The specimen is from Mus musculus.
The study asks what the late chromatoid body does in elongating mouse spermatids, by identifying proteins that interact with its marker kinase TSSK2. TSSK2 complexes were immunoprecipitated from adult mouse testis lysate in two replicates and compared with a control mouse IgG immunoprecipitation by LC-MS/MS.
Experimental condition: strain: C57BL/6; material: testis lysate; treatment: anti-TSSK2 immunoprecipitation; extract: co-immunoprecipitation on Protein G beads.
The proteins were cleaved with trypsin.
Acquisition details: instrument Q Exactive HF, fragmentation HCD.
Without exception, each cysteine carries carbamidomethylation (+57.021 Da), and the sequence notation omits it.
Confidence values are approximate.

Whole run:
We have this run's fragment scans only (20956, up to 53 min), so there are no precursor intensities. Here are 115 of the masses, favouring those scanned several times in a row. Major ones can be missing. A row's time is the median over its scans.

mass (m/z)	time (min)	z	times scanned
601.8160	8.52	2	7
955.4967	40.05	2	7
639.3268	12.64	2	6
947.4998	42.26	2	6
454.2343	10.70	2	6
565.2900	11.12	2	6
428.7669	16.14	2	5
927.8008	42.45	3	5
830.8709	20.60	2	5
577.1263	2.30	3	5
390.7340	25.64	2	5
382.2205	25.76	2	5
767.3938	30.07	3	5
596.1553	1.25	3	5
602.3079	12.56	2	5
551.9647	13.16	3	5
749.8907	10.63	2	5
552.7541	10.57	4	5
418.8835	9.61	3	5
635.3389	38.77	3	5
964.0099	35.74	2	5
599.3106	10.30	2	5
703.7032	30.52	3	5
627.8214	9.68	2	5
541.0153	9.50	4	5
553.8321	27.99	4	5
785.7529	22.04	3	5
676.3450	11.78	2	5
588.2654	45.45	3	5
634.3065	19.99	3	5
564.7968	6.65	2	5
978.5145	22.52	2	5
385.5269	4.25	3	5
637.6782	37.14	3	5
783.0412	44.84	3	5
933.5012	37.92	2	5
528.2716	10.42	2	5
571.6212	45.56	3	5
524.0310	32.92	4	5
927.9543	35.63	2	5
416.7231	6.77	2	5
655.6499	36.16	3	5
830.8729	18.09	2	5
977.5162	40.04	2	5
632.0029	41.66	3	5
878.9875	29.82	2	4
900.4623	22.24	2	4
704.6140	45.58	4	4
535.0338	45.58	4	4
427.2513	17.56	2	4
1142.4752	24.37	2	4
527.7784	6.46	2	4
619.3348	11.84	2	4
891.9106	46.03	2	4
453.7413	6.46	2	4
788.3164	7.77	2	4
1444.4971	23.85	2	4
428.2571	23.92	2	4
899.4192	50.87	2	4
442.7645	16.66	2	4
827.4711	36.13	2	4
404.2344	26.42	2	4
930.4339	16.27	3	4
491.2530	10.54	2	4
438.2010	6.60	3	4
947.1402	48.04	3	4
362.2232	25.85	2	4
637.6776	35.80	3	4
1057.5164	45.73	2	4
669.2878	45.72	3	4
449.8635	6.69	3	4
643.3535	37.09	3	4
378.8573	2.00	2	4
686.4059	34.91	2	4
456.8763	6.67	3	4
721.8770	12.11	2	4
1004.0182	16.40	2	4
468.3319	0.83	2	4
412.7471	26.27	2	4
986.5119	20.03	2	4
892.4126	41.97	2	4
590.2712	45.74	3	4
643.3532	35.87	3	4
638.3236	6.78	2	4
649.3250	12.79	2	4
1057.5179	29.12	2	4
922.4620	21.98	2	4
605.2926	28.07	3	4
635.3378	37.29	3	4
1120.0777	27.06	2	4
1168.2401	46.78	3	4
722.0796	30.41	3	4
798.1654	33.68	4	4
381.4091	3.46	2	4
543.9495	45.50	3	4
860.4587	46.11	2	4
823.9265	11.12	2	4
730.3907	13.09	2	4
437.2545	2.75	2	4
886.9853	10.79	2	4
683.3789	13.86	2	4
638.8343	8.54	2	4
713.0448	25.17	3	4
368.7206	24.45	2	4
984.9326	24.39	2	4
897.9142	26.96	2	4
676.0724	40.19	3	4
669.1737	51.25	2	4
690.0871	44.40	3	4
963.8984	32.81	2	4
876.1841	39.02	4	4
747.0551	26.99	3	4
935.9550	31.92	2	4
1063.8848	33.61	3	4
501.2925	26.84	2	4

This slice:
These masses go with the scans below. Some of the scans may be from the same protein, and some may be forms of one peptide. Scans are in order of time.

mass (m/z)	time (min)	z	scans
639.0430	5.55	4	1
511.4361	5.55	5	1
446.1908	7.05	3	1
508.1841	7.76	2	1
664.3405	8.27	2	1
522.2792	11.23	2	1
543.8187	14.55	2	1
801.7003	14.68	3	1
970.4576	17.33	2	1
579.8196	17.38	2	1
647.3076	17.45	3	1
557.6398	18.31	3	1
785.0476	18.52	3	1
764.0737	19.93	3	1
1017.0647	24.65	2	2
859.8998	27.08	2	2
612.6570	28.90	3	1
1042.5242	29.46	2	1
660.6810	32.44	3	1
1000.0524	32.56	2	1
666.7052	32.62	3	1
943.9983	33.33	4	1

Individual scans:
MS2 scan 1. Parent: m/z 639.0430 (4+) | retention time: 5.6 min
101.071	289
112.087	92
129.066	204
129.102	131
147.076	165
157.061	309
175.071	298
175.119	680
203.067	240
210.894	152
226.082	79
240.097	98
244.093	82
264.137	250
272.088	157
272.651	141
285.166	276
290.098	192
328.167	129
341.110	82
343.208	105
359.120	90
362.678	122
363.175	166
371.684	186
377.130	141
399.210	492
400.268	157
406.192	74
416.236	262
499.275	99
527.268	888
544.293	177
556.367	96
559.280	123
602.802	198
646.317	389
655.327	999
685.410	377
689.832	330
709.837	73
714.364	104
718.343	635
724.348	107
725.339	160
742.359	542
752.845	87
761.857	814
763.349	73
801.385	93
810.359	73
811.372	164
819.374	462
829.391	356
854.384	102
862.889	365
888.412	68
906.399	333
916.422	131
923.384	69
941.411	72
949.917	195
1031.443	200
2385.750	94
Marked peaks:
y1 +R 175.119
y3 +PK 400.268
y4 +R 556.367
y5 +E 685.410
y5^2 343.208
y9^2 559.280
y10^2 +S 602.802
y11^2 +S 646.317
y12^2 +S 689.832
y13^2 +G 718.343
y14^2 +S 761.857
y15^2 +D 819.374
y16^2 +S 862.889
y17^2 +S 906.399
y18^2 +S 949.917
b2 +RQ 285.166
b3 +N 399.210
b4 +Q 527.268
b4^2 264.137
b5 +Q 655.327
b5^2 328.167
b6 +S 742.359
b6^2 371.684
b7 +S 829.391
b8 +S 916.422
b9 +D 1031.443
y14-18^2 752.845
y15-18^2 810.359
y18-17^2 941.411
b6-18 724.348
b6-17 725.339
b6-18^2 362.678
b7-18 811.372
b7-18^2 406.192
a4 499.275
a6 714.364
int. SS-28 147.076
int. SS-18 157.061
int. SS 175.071
int. SD 203.067
int. SSD-18 272.088
int. SSD 290.098
int. SSSD 377.130
Imm-Q 101.071
Imm-R-17 112.087
Candidate sequences:
1. RQNQQSSSDSGSSSTSEDERPKR (99%)
Protein: Serine/arginine repetitive matrix protein 1 (Srrm1, Q52KI8)

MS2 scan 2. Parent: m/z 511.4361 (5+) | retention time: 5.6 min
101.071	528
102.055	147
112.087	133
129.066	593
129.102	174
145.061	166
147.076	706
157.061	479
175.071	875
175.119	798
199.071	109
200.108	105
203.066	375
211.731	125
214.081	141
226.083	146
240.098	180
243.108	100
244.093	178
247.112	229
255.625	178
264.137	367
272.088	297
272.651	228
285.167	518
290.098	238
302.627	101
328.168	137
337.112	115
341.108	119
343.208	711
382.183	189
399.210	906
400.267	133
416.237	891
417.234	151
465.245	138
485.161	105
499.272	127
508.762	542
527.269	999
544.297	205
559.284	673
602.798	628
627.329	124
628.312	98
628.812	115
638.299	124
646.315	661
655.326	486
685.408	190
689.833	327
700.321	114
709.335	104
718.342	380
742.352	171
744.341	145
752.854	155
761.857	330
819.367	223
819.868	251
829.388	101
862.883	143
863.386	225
Same neutral mass as scan 1, in a different charge state and at about the same time. Shared peaks include scan 1's y9^2, y10^2, y11^2, y12^2, y13^2, y14^2, y15^2 and y16^2.
Marked peaks:
y1 +R 175.119
y3 +PK 400.267
y5 +ER 685.408
y5^2 343.208
y7^2 +ED 465.245
y8^2 +S 508.762
y9^2 +T 559.284
y10^2 +S 602.798
y11^2 +S 646.315
y12^2 +S 689.833
y13^2 +G 718.342
y14^2 +S 761.857
y15^2 +D 819.367
y16^2 +S 862.883
b2 +RQ 285.167
b3 +N 399.210
b3^2 200.108
b4 +Q 527.269
b4^2 264.137
b5 +Q 655.326
b5^2 328.168
b6 +S 742.352
b7 +S 829.388
y13-18^2 709.335
y14-18^2 752.854
b3-17 382.183
b4-17^2 255.625
b5-17 638.299
a4 499.272
a5 627.329
int. SG 145.061
int. SS-28 147.076
int. SS-18 157.061
int. SS 175.071
int. SD 203.066
int. QN 243.108
int. SSD-18 272.088
int. SSD 290.098
Imm-Q 101.071
Imm-E 102.055
Imm-R-17 112.087
y15^2 13C 819.868
y16^2 13C 863.386
Candidate sequences:
1. RQNQQSSSDSGSSSTSEDERPKR (99%)
Protein: Serine/arginine repetitive matrix protein 1 (Srrm1, Q52KI8)

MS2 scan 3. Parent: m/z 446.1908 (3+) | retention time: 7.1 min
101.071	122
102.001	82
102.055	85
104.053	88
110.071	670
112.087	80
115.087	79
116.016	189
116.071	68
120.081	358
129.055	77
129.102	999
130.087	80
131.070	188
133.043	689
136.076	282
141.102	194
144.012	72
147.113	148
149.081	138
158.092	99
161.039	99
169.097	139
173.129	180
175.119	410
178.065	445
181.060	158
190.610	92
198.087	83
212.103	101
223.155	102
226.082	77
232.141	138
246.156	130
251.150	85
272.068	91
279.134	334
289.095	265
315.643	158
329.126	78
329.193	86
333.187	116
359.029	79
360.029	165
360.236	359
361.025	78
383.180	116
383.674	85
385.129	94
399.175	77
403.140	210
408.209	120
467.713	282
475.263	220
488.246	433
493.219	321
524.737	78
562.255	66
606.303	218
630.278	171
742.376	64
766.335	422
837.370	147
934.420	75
Marked peaks:
y1 +R 175.119
y2 +G 232.141
y3 +K 360.236
y4 +D 475.263
y5 +M 606.303
y6 +C 766.335
y6^2 383.674
y7 +A 837.370
y8 +P 934.420
y8^2 467.713
y9^2 +N 524.737
b2 +CQ 289.095
b3 +N 403.140
y1-17 158.092
b2-17 272.068
b3-18 385.129
a1 133.043
int. PAC 329.126
Imm-Q 101.071
Imm-M 104.053
Imm-R-17 112.087
Candidate sequences:
1. CQNPACMDKGR (99%)
Protein: Pleckstrin homology domain containing, family G (with RhoGef domain) member 5 (Plekhg5, A0A5F8MPI8)

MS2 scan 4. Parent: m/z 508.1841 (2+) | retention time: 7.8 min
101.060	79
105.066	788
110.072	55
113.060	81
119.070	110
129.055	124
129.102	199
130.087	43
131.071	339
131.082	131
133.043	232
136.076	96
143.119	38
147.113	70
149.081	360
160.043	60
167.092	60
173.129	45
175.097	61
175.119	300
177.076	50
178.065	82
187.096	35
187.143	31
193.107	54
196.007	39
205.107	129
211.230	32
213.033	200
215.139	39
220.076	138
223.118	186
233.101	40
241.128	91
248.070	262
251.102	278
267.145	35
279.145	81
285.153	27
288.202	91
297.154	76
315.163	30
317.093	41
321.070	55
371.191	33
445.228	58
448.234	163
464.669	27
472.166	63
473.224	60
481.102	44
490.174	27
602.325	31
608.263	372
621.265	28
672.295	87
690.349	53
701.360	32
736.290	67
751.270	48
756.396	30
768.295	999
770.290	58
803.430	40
Marked peaks:
y1 +R 175.119
y2 +L 288.202
y3 +C 448.234
y4 +C 608.263
y5 +C 768.295
y6^2 +C 464.669
b2 +SC 248.070
y5-17 751.270
a2 220.076
int. CCC 481.102
Imm-C(cam) 133.043
Candidate sequences:
1. SCCCCLR (99%)
Protein: Cysteine-rich perinuclear theca protein 10 (Cypt10, Q3MSC6)

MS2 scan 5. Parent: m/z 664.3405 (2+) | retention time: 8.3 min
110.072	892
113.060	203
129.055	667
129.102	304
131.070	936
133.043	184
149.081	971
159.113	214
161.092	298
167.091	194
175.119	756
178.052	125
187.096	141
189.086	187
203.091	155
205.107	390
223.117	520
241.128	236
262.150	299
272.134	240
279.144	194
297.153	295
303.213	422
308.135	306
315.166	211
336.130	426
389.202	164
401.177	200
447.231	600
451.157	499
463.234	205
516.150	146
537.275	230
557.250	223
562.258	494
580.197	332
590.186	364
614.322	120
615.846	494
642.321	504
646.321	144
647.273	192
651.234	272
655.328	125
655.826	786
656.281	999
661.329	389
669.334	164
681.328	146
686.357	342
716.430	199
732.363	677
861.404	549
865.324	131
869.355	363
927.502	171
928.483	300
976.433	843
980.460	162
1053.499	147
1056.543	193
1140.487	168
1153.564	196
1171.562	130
Marked peaks:
y1 +R 175.119
y6 686.357
y8 +QL 927.502
y9 +E 1056.543
y10 +D 1171.562
b2 +RD 272.134
b3 +E 401.177
b5 +QL 642.321
b10 1153.564
y6-17 669.334
a5 614.322
precursor-18^2 655.328
precursor-17^2 655.826
Candidate sequences:
1. RDEQLPGQTQR (99%)
Protein: Glutamine rich 2 (Qrich2, A0A140LIY9)

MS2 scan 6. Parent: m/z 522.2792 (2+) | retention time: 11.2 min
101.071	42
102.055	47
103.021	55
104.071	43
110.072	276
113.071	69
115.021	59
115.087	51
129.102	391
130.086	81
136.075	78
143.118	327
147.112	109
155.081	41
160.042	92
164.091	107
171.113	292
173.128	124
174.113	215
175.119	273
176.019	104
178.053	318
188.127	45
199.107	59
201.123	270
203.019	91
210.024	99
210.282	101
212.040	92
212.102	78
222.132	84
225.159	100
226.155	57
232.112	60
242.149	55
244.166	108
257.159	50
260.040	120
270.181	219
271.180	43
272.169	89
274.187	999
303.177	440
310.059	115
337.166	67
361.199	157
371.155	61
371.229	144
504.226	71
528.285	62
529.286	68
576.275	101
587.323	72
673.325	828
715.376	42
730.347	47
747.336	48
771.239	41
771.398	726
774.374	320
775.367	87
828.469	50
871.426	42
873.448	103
Marked peaks:
y1 +R 175.119
y2 +Q 303.177
y5 +GTD 576.275
y6 +P 673.325
y6^2 337.166
y7 +T 774.374
y8 +V 873.448
b2 +GL 171.113
b3 +V 270.181
b4 +T 371.229
a2 143.118
int. PGTD 371.155
Imm-Q 101.071
Candidate sequences:
1. GLVTPGTDQR (99%)
Protein: Glutamine rich 2 (Qrich2, A0A140LIY9)

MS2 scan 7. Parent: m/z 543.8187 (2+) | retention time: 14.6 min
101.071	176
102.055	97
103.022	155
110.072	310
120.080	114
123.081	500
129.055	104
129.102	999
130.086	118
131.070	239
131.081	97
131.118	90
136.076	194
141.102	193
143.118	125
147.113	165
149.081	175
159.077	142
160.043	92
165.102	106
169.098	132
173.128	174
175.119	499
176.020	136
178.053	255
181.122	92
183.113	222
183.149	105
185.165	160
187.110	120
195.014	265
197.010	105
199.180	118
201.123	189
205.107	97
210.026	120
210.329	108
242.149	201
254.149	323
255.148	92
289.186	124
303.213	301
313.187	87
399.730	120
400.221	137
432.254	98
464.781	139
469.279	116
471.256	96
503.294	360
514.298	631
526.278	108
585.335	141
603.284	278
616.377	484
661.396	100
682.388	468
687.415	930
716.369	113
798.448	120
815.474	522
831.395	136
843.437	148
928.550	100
Marked peaks:
y1 +R 175.119
y2 +K 303.213
y3 +E 432.254
y4 +A 503.294
y5 +L 616.377
y6 +A 687.415
y7 +Q 815.474
y8 +L 928.550
y8^2 464.781
b2 +AS 159.077
b4 +LQ 400.221
b5 +A 471.256
y7-17 798.448
y7-17^2 399.730
b3-18 254.149
a2 131.081
int. LQA 313.187
Imm-Q 101.071
Imm-E 102.055
Candidate sequences:
1. ASLQALAEKR (99%)
Protein: Glutamine rich 2 (Qrich2, A0A140LIY9)

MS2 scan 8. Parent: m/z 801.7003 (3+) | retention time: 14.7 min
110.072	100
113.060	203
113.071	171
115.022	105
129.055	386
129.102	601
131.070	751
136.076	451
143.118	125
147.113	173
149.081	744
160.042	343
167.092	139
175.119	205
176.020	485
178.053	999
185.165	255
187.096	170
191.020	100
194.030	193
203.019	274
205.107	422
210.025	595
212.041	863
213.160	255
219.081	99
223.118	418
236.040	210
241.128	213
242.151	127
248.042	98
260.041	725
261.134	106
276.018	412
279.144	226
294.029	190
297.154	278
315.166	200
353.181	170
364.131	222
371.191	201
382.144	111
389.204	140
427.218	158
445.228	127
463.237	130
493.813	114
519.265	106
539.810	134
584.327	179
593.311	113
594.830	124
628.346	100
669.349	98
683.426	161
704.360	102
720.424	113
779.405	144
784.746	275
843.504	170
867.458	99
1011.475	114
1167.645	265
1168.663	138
Marked peaks:
y1 +K 147.113
y6 683.426
y12 1167.645
y12^2 584.327
y20^2 1011.475
b2 +MS 219.081
b3 +Y 382.144
y1-18 129.102
b3-18 364.131
Imm-Y 136.076
Candidate sequences:
1. MSYYCSGNSDAPGSTAAPRPVSK (60%)
Protein: Dedicator of cytokinesis protein 8 (Dock8, Q8C147), if the peptide is right

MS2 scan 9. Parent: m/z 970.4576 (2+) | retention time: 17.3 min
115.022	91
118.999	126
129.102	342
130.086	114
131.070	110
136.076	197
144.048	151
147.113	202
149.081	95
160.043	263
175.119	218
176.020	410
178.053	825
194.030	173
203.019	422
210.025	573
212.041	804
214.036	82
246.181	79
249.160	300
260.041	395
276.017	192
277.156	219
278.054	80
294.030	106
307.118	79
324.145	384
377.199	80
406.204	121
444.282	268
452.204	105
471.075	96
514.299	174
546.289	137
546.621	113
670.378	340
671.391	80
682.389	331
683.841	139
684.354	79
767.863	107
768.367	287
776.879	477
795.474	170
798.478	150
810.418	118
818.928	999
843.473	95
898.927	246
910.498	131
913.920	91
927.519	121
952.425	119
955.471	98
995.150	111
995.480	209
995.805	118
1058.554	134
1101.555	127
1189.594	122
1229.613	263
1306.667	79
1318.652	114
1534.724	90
Marked peaks:
y1 +K 147.113
y2 +V 246.181
y4 +PT 444.282
y6 +PE 670.378
y7 +K 798.478
y8 +E 927.519
y9 +M 1058.554
y10 +M 1189.594
y11 +E 1318.652
y13 +SE 1534.724
y13^2 767.863
y15^2 +YE 913.920
b2 +IY 277.156
b3 +E 406.204
y1-18 129.102
y1-17 130.086
y8-17 910.498
a2 249.160
Imm-Y 136.076
Candidate sequences:
1. IYESEEMMEKPEPTVK (99%)
Protein: Glutamine rich 2 (Qrich2, A0A140LIY9)

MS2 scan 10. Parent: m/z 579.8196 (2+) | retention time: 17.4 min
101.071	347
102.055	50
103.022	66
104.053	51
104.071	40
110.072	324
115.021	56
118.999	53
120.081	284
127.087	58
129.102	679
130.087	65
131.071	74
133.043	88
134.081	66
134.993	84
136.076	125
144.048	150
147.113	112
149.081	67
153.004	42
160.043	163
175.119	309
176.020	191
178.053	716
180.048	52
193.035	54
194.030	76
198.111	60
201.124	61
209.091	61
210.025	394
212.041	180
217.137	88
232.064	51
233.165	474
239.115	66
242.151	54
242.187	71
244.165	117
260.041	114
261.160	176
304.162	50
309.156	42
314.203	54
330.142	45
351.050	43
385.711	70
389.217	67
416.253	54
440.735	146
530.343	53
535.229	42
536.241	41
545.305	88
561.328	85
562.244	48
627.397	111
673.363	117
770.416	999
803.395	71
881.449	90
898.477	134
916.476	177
Marked peaks:
y1 +R 175.119
y4 +EQL 545.305
y6 +GA 673.363
y7 +P 770.416
y7^2 385.711
y8 +Q 898.477
b2 +FI 261.160
b3 +Q 389.217
y8-17 881.449
y8-18^2 440.735
a2 233.165
Imm-Q 101.071
Imm-E 102.055
Imm-F 120.081
Candidate sequences:
1. FIQPGAEQLR (99%)
Protein: Glutamine rich 2 (Qrich2, A0A140LIY9)

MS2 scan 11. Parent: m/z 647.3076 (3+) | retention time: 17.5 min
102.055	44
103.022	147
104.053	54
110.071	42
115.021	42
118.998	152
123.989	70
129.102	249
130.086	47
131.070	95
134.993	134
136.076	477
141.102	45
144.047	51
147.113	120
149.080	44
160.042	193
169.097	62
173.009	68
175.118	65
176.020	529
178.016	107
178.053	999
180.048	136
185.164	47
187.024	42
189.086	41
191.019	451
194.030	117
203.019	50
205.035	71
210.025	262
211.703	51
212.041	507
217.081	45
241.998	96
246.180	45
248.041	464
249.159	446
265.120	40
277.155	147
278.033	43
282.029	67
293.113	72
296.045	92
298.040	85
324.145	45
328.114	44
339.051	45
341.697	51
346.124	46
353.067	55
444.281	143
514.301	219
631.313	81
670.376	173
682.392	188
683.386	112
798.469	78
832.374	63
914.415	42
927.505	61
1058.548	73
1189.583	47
Same neutral mass as scan 9, in a different charge state and at about the same time. Shared peaks include scan 9's y1, y2, y4, y6, y7, y8, y9 and y10.
Marked peaks:
y1 +K 147.113
y2 +V 246.180
y4 +PT 444.281
y6 +PE 670.376
y7 +K 798.469
y8 +E 927.505
y9 +M 1058.548
y10 +M 1189.583
y14^2 832.374
b2 +IY 277.155
y1-18 129.102
y1-17 130.086
a2 249.159
int. ESE-18 328.114
int. ESE 346.124
Imm-E 102.055
Imm-M 104.053
Imm-Y 136.076
Candidate sequences:
1. IYESEEMMEKPEPTVK (99%)
Protein: Glutamine rich 2 (Qrich2, A0A140LIY9)

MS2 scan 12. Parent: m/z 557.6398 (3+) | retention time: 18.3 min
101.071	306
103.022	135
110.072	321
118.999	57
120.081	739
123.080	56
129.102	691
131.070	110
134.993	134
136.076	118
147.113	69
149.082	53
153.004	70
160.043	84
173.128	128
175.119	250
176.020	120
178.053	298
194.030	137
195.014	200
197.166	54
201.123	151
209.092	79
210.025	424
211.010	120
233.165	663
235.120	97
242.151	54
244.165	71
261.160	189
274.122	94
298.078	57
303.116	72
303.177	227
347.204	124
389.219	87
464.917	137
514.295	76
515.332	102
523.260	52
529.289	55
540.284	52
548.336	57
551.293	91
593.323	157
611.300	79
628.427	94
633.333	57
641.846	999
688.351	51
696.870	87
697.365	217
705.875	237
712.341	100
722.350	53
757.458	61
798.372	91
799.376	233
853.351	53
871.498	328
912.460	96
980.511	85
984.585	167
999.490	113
Compared with scan 10, this peptide measures about 512.27 Da heavier. Shared peaks include scan 10's b2, b3 and y1. Moved by the same mass, divided by the ion's charge: scan 10's y7^2 to 641.846 (y11^2 here).
Marked peaks:
y1 +R 175.119
y2 +Q 303.177
y8^2 529.289
y10^2 +GA 593.323
y11^2 +P 641.846
y12^2 +Q 705.875
b2 +FI 261.160
b3 +Q 389.219
y11-17^2 633.333
y12-18^2 696.870
y12-17^2 697.365
a2 233.165
Imm-Q 101.071
Imm-F 120.081
Candidate sequences:
1. FIQPGAEQLRVEQR (90%)
Protein: Glutamine rich 2 (Qrich2, A0A140LIY9)

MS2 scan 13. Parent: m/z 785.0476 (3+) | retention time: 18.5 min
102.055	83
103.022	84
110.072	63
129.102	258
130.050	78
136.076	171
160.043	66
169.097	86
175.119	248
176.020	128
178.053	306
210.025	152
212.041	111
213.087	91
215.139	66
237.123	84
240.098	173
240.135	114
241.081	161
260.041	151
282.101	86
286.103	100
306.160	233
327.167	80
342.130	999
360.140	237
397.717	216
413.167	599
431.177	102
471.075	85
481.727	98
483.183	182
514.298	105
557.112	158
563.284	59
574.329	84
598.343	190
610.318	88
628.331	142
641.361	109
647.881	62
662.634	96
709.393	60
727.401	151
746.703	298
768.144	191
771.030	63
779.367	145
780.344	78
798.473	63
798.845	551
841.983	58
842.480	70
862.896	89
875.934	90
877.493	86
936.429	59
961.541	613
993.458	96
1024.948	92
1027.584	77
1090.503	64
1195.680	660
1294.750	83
Marked peaks:
y1 +R 175.119
y6^2 397.717
y15^2 875.934
y19^3 746.703
b14^2 780.344
y8-17 993.458
precursor-17^3 779.367
Imm-E 102.055
Imm-Y 136.076
Candidate sequences:
1. DMAREPSQVISETDRQTYAR (60%)
Protein: Glutamine rich 2 (Qrich2, A0A140LIY9), if the peptide is right

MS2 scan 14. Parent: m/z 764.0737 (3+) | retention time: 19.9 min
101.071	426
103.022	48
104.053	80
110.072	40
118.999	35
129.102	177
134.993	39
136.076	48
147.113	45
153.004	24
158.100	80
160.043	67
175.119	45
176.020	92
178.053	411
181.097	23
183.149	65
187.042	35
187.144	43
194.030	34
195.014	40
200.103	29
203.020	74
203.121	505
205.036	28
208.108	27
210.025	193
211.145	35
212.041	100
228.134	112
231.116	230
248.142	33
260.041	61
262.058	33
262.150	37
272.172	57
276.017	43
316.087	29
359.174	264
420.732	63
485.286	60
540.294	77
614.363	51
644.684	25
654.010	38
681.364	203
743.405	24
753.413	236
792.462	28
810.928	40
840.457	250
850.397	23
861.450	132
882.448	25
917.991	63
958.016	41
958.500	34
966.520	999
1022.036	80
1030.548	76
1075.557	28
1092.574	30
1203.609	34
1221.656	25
Marked peaks:
y1 +R 175.119
y2 +P 272.172
y5 +TLQ 614.363
y6 +E 743.405
y7 +P 840.457
y7^2 420.732
y11 1221.656
y13^2 +QR 753.413
y14^2 +D 810.928
y15^2 +T 861.450
y16^2 +I 917.991
y17^2 +P 966.520
y17^3 644.684
y18^2 +Q 1030.548
b2 +MV 231.116
b3 +Q 359.174
y18-17^2 1022.036
a2 203.121
int. PI-28 183.149
int. PI 211.145
int. VQ 228.134
Imm-Q 101.071
Imm-M 104.053
Candidate sequences:
1. MVQPITDQRGPVQPETLQPR (99%)
Protein: Glutamine rich 2 (Qrich2, A0A140LIY9)

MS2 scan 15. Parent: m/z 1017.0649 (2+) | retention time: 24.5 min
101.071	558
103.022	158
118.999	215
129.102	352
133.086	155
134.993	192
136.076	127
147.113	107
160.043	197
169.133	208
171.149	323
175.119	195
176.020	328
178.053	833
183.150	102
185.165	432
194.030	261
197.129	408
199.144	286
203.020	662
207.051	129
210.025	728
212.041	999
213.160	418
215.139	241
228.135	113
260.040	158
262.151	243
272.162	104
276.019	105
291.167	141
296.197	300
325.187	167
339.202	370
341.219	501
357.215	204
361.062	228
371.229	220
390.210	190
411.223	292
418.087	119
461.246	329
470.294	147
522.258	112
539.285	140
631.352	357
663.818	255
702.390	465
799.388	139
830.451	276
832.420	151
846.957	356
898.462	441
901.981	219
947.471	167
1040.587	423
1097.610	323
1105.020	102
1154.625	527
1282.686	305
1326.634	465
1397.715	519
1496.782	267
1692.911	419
Marked peaks:
y1 +R 175.119
y2 +S 262.151
y3 +Q 390.210
y4 +A 461.246
y6 +GL 631.352
y7 +A 702.390
y8 +Q 830.451
y10 +PL 1040.587
y11 +G 1097.610
y12 +G 1154.625
y13 +Q 1282.686
y14 +D 1397.715
y15 +V 1496.782
y17 +PV 1692.911
y17^2 846.957
b2 +LV 213.160
b3 +Q 341.219
y18-18^2 901.981
a2 185.165
int. PVV 296.197
int. VQP 325.187
int. PLQ 339.202
int. PVVD 411.223
int. PVVDQ 539.285
Imm-Q 101.071
Candidate sequences:
1. LVQPVVDQGGPLQAGLAQSR (99%)
Protein: Glutamine rich 2 (Qrich2, A0A140LIY9)

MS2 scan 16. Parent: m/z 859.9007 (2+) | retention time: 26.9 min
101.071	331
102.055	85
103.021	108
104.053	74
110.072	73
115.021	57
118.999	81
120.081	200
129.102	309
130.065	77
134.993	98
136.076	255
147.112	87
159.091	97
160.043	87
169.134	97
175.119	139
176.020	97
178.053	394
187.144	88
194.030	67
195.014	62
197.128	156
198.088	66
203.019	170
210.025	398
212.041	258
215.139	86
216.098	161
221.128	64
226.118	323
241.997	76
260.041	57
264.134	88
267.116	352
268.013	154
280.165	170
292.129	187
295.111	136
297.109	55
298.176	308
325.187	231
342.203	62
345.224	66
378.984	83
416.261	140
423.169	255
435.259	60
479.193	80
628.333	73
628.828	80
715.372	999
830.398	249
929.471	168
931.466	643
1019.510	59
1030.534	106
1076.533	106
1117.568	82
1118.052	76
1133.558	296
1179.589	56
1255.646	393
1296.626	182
Marked peaks:
y1 +R 175.119
y3 +LQ 416.261
y6 +PSD 715.372
y7 +D 830.398
y8 +V 929.471
y9 +F 1076.533
y10 +G 1133.558
y11 +Y 1296.626
b2 +MY 295.111
b3 +Q 423.169
a2 267.116
Imm-Q 101.071
Imm-M 104.053
Imm-F 120.081
Imm-Y 136.076
Candidate sequences:
1. MYQYGFVDPSDLQR (99%)
Protein: Glutamine rich 2 (Qrich2, A0A140LIY9)

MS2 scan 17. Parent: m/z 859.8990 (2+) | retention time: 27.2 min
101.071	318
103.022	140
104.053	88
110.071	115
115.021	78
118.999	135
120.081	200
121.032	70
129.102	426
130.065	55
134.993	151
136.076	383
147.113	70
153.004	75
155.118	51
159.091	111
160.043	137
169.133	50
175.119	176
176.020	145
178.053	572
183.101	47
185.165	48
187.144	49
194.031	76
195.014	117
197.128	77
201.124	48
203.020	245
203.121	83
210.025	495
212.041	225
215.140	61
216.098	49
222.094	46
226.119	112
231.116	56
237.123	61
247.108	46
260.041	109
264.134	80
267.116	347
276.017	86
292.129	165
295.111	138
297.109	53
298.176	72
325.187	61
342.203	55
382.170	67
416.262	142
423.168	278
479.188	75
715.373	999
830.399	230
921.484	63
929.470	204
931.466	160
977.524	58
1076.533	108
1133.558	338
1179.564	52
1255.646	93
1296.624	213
Same precursor as scan 16 and at about the same time. Shared peaks include that scan's y1, y3, y6, y7, y8, y9, y10 and y11.
Marked peaks:
y1 +R 175.119
y3 +LQ 416.262
y6 +PSD 715.373
y7 +D 830.399
y8 +V 929.470
y9 +F 1076.533
y10 +G 1133.558
y11 +Y 1296.624
b2 +MY 295.111
b3 +Q 423.168
a2 267.116
Imm-Q 101.071
Imm-M 104.053
Imm-F 120.081
Imm-Y 136.076
Candidate sequences:
1. MYQYGFVDPSDLQR (99%)
Protein: Glutamine rich 2 (Qrich2, A0A140LIY9)

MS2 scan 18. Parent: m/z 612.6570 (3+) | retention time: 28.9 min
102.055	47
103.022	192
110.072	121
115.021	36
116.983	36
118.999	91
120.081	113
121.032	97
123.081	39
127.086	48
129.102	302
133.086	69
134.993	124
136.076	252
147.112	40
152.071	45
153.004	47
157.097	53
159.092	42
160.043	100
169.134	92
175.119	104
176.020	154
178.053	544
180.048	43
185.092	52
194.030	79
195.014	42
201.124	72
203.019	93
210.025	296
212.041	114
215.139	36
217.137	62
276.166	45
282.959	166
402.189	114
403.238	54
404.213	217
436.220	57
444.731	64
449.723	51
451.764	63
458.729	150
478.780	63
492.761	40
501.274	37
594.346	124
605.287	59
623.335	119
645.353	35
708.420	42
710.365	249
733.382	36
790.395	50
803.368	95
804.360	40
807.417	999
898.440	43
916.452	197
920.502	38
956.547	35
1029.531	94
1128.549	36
Marked peaks:
y1 +R 175.119
y5 623.335
y6 +S 710.365
y7 +P 807.417
y7^2 404.213
y8 +L 920.502
b7 803.368
b7^2 402.189
b8 +L 916.452
b8^2 458.729
b9 +L 1029.531
y7-17 790.395
b8-18 898.440
b8-18^2 449.723
Imm-H 110.072
Imm-F 120.081
Candidate sequences:
1. HKFTSSDLLPSGMFLR (90%)
Protein: Glutamine rich 2 (Qrich2, A0A140LIY9)

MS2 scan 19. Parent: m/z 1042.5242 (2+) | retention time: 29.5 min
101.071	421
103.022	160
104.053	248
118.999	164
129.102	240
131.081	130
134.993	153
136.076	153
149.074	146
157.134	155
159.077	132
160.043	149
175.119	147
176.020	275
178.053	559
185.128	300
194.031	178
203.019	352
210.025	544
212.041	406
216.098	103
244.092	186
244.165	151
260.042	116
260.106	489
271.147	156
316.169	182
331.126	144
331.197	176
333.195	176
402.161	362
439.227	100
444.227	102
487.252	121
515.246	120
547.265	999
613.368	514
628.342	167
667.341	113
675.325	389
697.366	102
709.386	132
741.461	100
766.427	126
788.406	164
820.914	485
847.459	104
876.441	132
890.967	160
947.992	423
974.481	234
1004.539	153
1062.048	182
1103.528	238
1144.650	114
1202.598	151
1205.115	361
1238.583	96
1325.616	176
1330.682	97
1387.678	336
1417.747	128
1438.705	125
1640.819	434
Marked peaks:
y1 +R 175.119
y5 547.265
y6 +Q 675.325
y7 +I 788.406
y8 +W 974.481
y9 +E 1103.528
y10 +V 1202.598
y12 +GQ 1387.678
y15 +PGV 1640.819
y15^2 820.914
b2 +AL 185.128
b3 +M 316.169
b4 +Q 444.227
b7 +PGV 697.366
a2 157.134
int. PGVGQ 439.227
Imm-Q 101.071
Imm-M 104.053
Candidate sequences:
1. ALMQPGVGQVEWIQPGMSR (99%)
Protein: Glutamine rich 2 (Qrich2, A0A140LIY9)

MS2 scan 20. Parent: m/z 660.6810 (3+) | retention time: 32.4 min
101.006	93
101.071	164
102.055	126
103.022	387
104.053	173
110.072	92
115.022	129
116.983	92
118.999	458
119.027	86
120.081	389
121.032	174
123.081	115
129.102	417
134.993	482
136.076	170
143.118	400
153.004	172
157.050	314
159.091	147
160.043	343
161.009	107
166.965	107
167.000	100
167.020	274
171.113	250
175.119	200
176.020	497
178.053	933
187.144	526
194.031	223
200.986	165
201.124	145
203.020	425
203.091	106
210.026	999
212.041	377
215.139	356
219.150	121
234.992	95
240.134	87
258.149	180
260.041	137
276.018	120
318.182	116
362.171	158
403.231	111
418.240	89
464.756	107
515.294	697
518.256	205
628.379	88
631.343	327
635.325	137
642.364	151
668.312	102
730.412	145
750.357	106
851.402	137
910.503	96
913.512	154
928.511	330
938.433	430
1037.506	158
Marked peaks:
y1 +R 175.119
y5 635.325
y6 +D 750.357
y7 +T 851.402
y8 +S 938.433
y9 +V 1037.506
b2 +TL 215.139
a2 187.144
Imm-Q 101.071
Imm-M 104.053
Imm-F 120.081
Candidate sequences:
1. TLVSLGLMQVSTDQQGFR (90%)
Protein: Glutamine rich 2 (Qrich2, A0A140LIY9)

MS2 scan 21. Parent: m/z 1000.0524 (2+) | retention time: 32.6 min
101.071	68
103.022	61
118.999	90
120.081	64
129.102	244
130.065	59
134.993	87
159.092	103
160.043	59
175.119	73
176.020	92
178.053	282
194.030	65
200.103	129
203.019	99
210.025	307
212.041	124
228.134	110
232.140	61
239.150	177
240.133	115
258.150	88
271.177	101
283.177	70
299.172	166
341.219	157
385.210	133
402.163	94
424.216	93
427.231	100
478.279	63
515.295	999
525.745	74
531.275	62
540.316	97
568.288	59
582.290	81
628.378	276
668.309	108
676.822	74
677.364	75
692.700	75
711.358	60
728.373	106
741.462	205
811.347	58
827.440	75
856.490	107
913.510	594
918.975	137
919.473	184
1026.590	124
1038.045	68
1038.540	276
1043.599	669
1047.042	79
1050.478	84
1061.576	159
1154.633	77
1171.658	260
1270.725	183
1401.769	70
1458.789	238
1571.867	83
Marked peaks:
y1 +R 175.119
y4 +GVF 478.279
y10 1043.599
y11 +Q 1171.658
y12 +V 1270.725
y13 +M 1401.769
y14 +G 1458.789
y15 +L 1571.867
b3 +AGA 200.103
b4 +V 299.172
b5 +Q 427.231
b6 +L 540.316
b8 +GM 728.373
b9 +V 827.440
y11-17 1154.633
a2 101.071
a4 271.177
int. GAV 228.134
int. VQL 341.219
Imm-F 120.081
Candidate sequences:
1. AGAVQLGMVQPGAVQLGVFR with an M+1 precursor (99%)
Protein: Glutamine rich 2 (Qrich2, A0A140LIY9)

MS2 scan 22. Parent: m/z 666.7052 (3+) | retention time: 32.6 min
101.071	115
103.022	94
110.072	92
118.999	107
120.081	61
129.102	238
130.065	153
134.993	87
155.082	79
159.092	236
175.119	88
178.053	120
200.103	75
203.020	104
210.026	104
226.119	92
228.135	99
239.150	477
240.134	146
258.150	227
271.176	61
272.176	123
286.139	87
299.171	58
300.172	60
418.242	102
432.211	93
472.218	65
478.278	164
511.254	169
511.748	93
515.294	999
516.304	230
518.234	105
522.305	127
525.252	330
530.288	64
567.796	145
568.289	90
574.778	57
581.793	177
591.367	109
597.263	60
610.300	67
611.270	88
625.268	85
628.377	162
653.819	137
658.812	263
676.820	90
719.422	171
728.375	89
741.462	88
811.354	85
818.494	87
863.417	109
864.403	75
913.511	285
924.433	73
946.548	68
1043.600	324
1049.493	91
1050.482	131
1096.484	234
Marked peaks:
y1 +R 175.119
y4 +GVF 478.278
y5 +L 591.367
y6 +Q 719.422
y7 +V 818.494
y9 +GA 946.548
y10 +P 1043.600
y10^2 522.305
b3 +AGA 200.103
b4 +V 299.171
b8 728.375
a2 101.071
a4 271.176
Imm-F 120.081
Candidate sequences:
1. AGAVQLGMVQPGAVQLGVFR (99%)
Protein: Glutamine rich 2 (Qrich2, A0A140LIY9)

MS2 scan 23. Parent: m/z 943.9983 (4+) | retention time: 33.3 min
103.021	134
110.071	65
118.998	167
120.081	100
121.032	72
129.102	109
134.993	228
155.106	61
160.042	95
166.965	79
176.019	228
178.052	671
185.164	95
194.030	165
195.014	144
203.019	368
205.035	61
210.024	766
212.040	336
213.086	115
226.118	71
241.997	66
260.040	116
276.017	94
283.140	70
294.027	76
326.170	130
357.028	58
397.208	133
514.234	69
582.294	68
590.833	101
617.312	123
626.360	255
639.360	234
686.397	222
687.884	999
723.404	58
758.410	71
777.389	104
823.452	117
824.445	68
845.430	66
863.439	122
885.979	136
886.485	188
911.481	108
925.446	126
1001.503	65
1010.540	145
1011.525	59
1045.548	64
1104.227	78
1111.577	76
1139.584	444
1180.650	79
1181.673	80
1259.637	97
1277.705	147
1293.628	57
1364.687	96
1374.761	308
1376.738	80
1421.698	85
Marked peaks:
y6 686.397
y7 +H 823.452
y10 +PFI 1180.650
y10^2 590.833
y11 +P 1277.705
y11^2 639.360
y12 +P 1374.761
y12^2 687.884
y16^2 885.979
b5 626.360
b6 +P 723.404
b8 +GM 911.481
b9 +V 1010.540
b10 +E 1139.584
b13 +PGA 1364.687
b14 +G 1421.698
b20^2 1001.503
int. PGA 226.118
int. QPG 283.140
int. VEP 326.170
int. PDLA 397.208
int. PGMVE 514.234
Imm-H 110.071
Imm-F 120.081
y16^2 13C 886.485
Candidate sequences:
1. LDRIQPGMVEPGAGPQGLGQPDLAPPPFIHPGIFPR with an M+1 precursor (75%)
2. LDRIQPGMVEPGAGPQ[Deamidated]GLGQPDLAPPPFIHPGIFPR (10%)
3. LDRIQPGMVEPGAGPQGLGQ[Deamidated]PDLAPPPFIHPGIFPR (5%)
The extra dalton could be deamidation or an isotope peak.
Protein: Glutamine rich 2 (Qrich2, A0A140LIY9)

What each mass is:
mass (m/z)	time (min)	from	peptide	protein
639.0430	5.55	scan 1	RQNQQSSSDSGSSSTSEDERPKR	Srrm1
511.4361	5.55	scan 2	RQNQQSSSDSGSSSTSEDERPKR	Srrm1
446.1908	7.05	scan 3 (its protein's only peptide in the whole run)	CQNPACMDKGR	Plekhg5 (rests on one peptide)
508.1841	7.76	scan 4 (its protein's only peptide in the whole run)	SCCCCLR	Cypt10 (rests on one peptide)
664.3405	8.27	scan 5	RDEQLPGQTQR	Qrich2
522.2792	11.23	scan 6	GLVTPGTDQR	Qrich2
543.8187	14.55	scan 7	ASLQALAEKR	Qrich2
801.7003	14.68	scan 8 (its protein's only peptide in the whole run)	MSYYCSGNSDAPGSTAAPRPVSK (uncertain)	Dock8, if the peptide is right (rests on one peptide)
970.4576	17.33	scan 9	IYESEEMMEKPEPTVK	Qrich2
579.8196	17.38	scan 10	FIQPGAEQLR	Qrich2
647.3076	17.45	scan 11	IYESEEMMEKPEPTVK	Qrich2
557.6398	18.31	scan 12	FIQPGAEQLRVEQR	Qrich2
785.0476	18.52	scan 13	DMAREPSQVISETDRQTYAR (uncertain)	Qrich2, if the peptide is right
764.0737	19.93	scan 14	MVQPITDQRGPVQPETLQPR	Qrich2
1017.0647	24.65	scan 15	LVQPVVDQGGPLQAGLAQSR	Qrich2
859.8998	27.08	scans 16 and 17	MYQYGFVDPSDLQR	Qrich2
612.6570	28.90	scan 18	HKFTSSDLLPSGMFLR	Qrich2
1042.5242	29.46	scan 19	ALMQPGVGQVEWIQPGMSR	Qrich2
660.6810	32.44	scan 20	TLVSLGLMQVSTDQQGFR	Qrich2
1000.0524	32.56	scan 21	AGAVQLGMVQPGAVQLGVFR with an M+1 precursor	Qrich2
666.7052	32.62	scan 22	AGAVQLGMVQPGAVQLGVFR	Qrich2
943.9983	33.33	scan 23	LDRIQPGMVEPGAGPQGLGQPDLAPPPFIHPGIFPR with an M+1 precursor (uncertain)	Qrich2

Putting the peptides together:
- Scans 5, 6, 7, 9, 10, 11, 12, 14, 15, 16, 17, 18, 19, 20, 21, 22 and 23: 14 peptides of Glutamine rich 2 (Qrich2, A0A140LIY9). These scans cover residues 157-172, 282-297, 346-356, 495-504, 515-532, 540-553, 574-583, 936-955, 1111-1129, 1245-1258, 1270-1309 and 1423-1458 of its 2337 residues. Scan 13 may belong here too.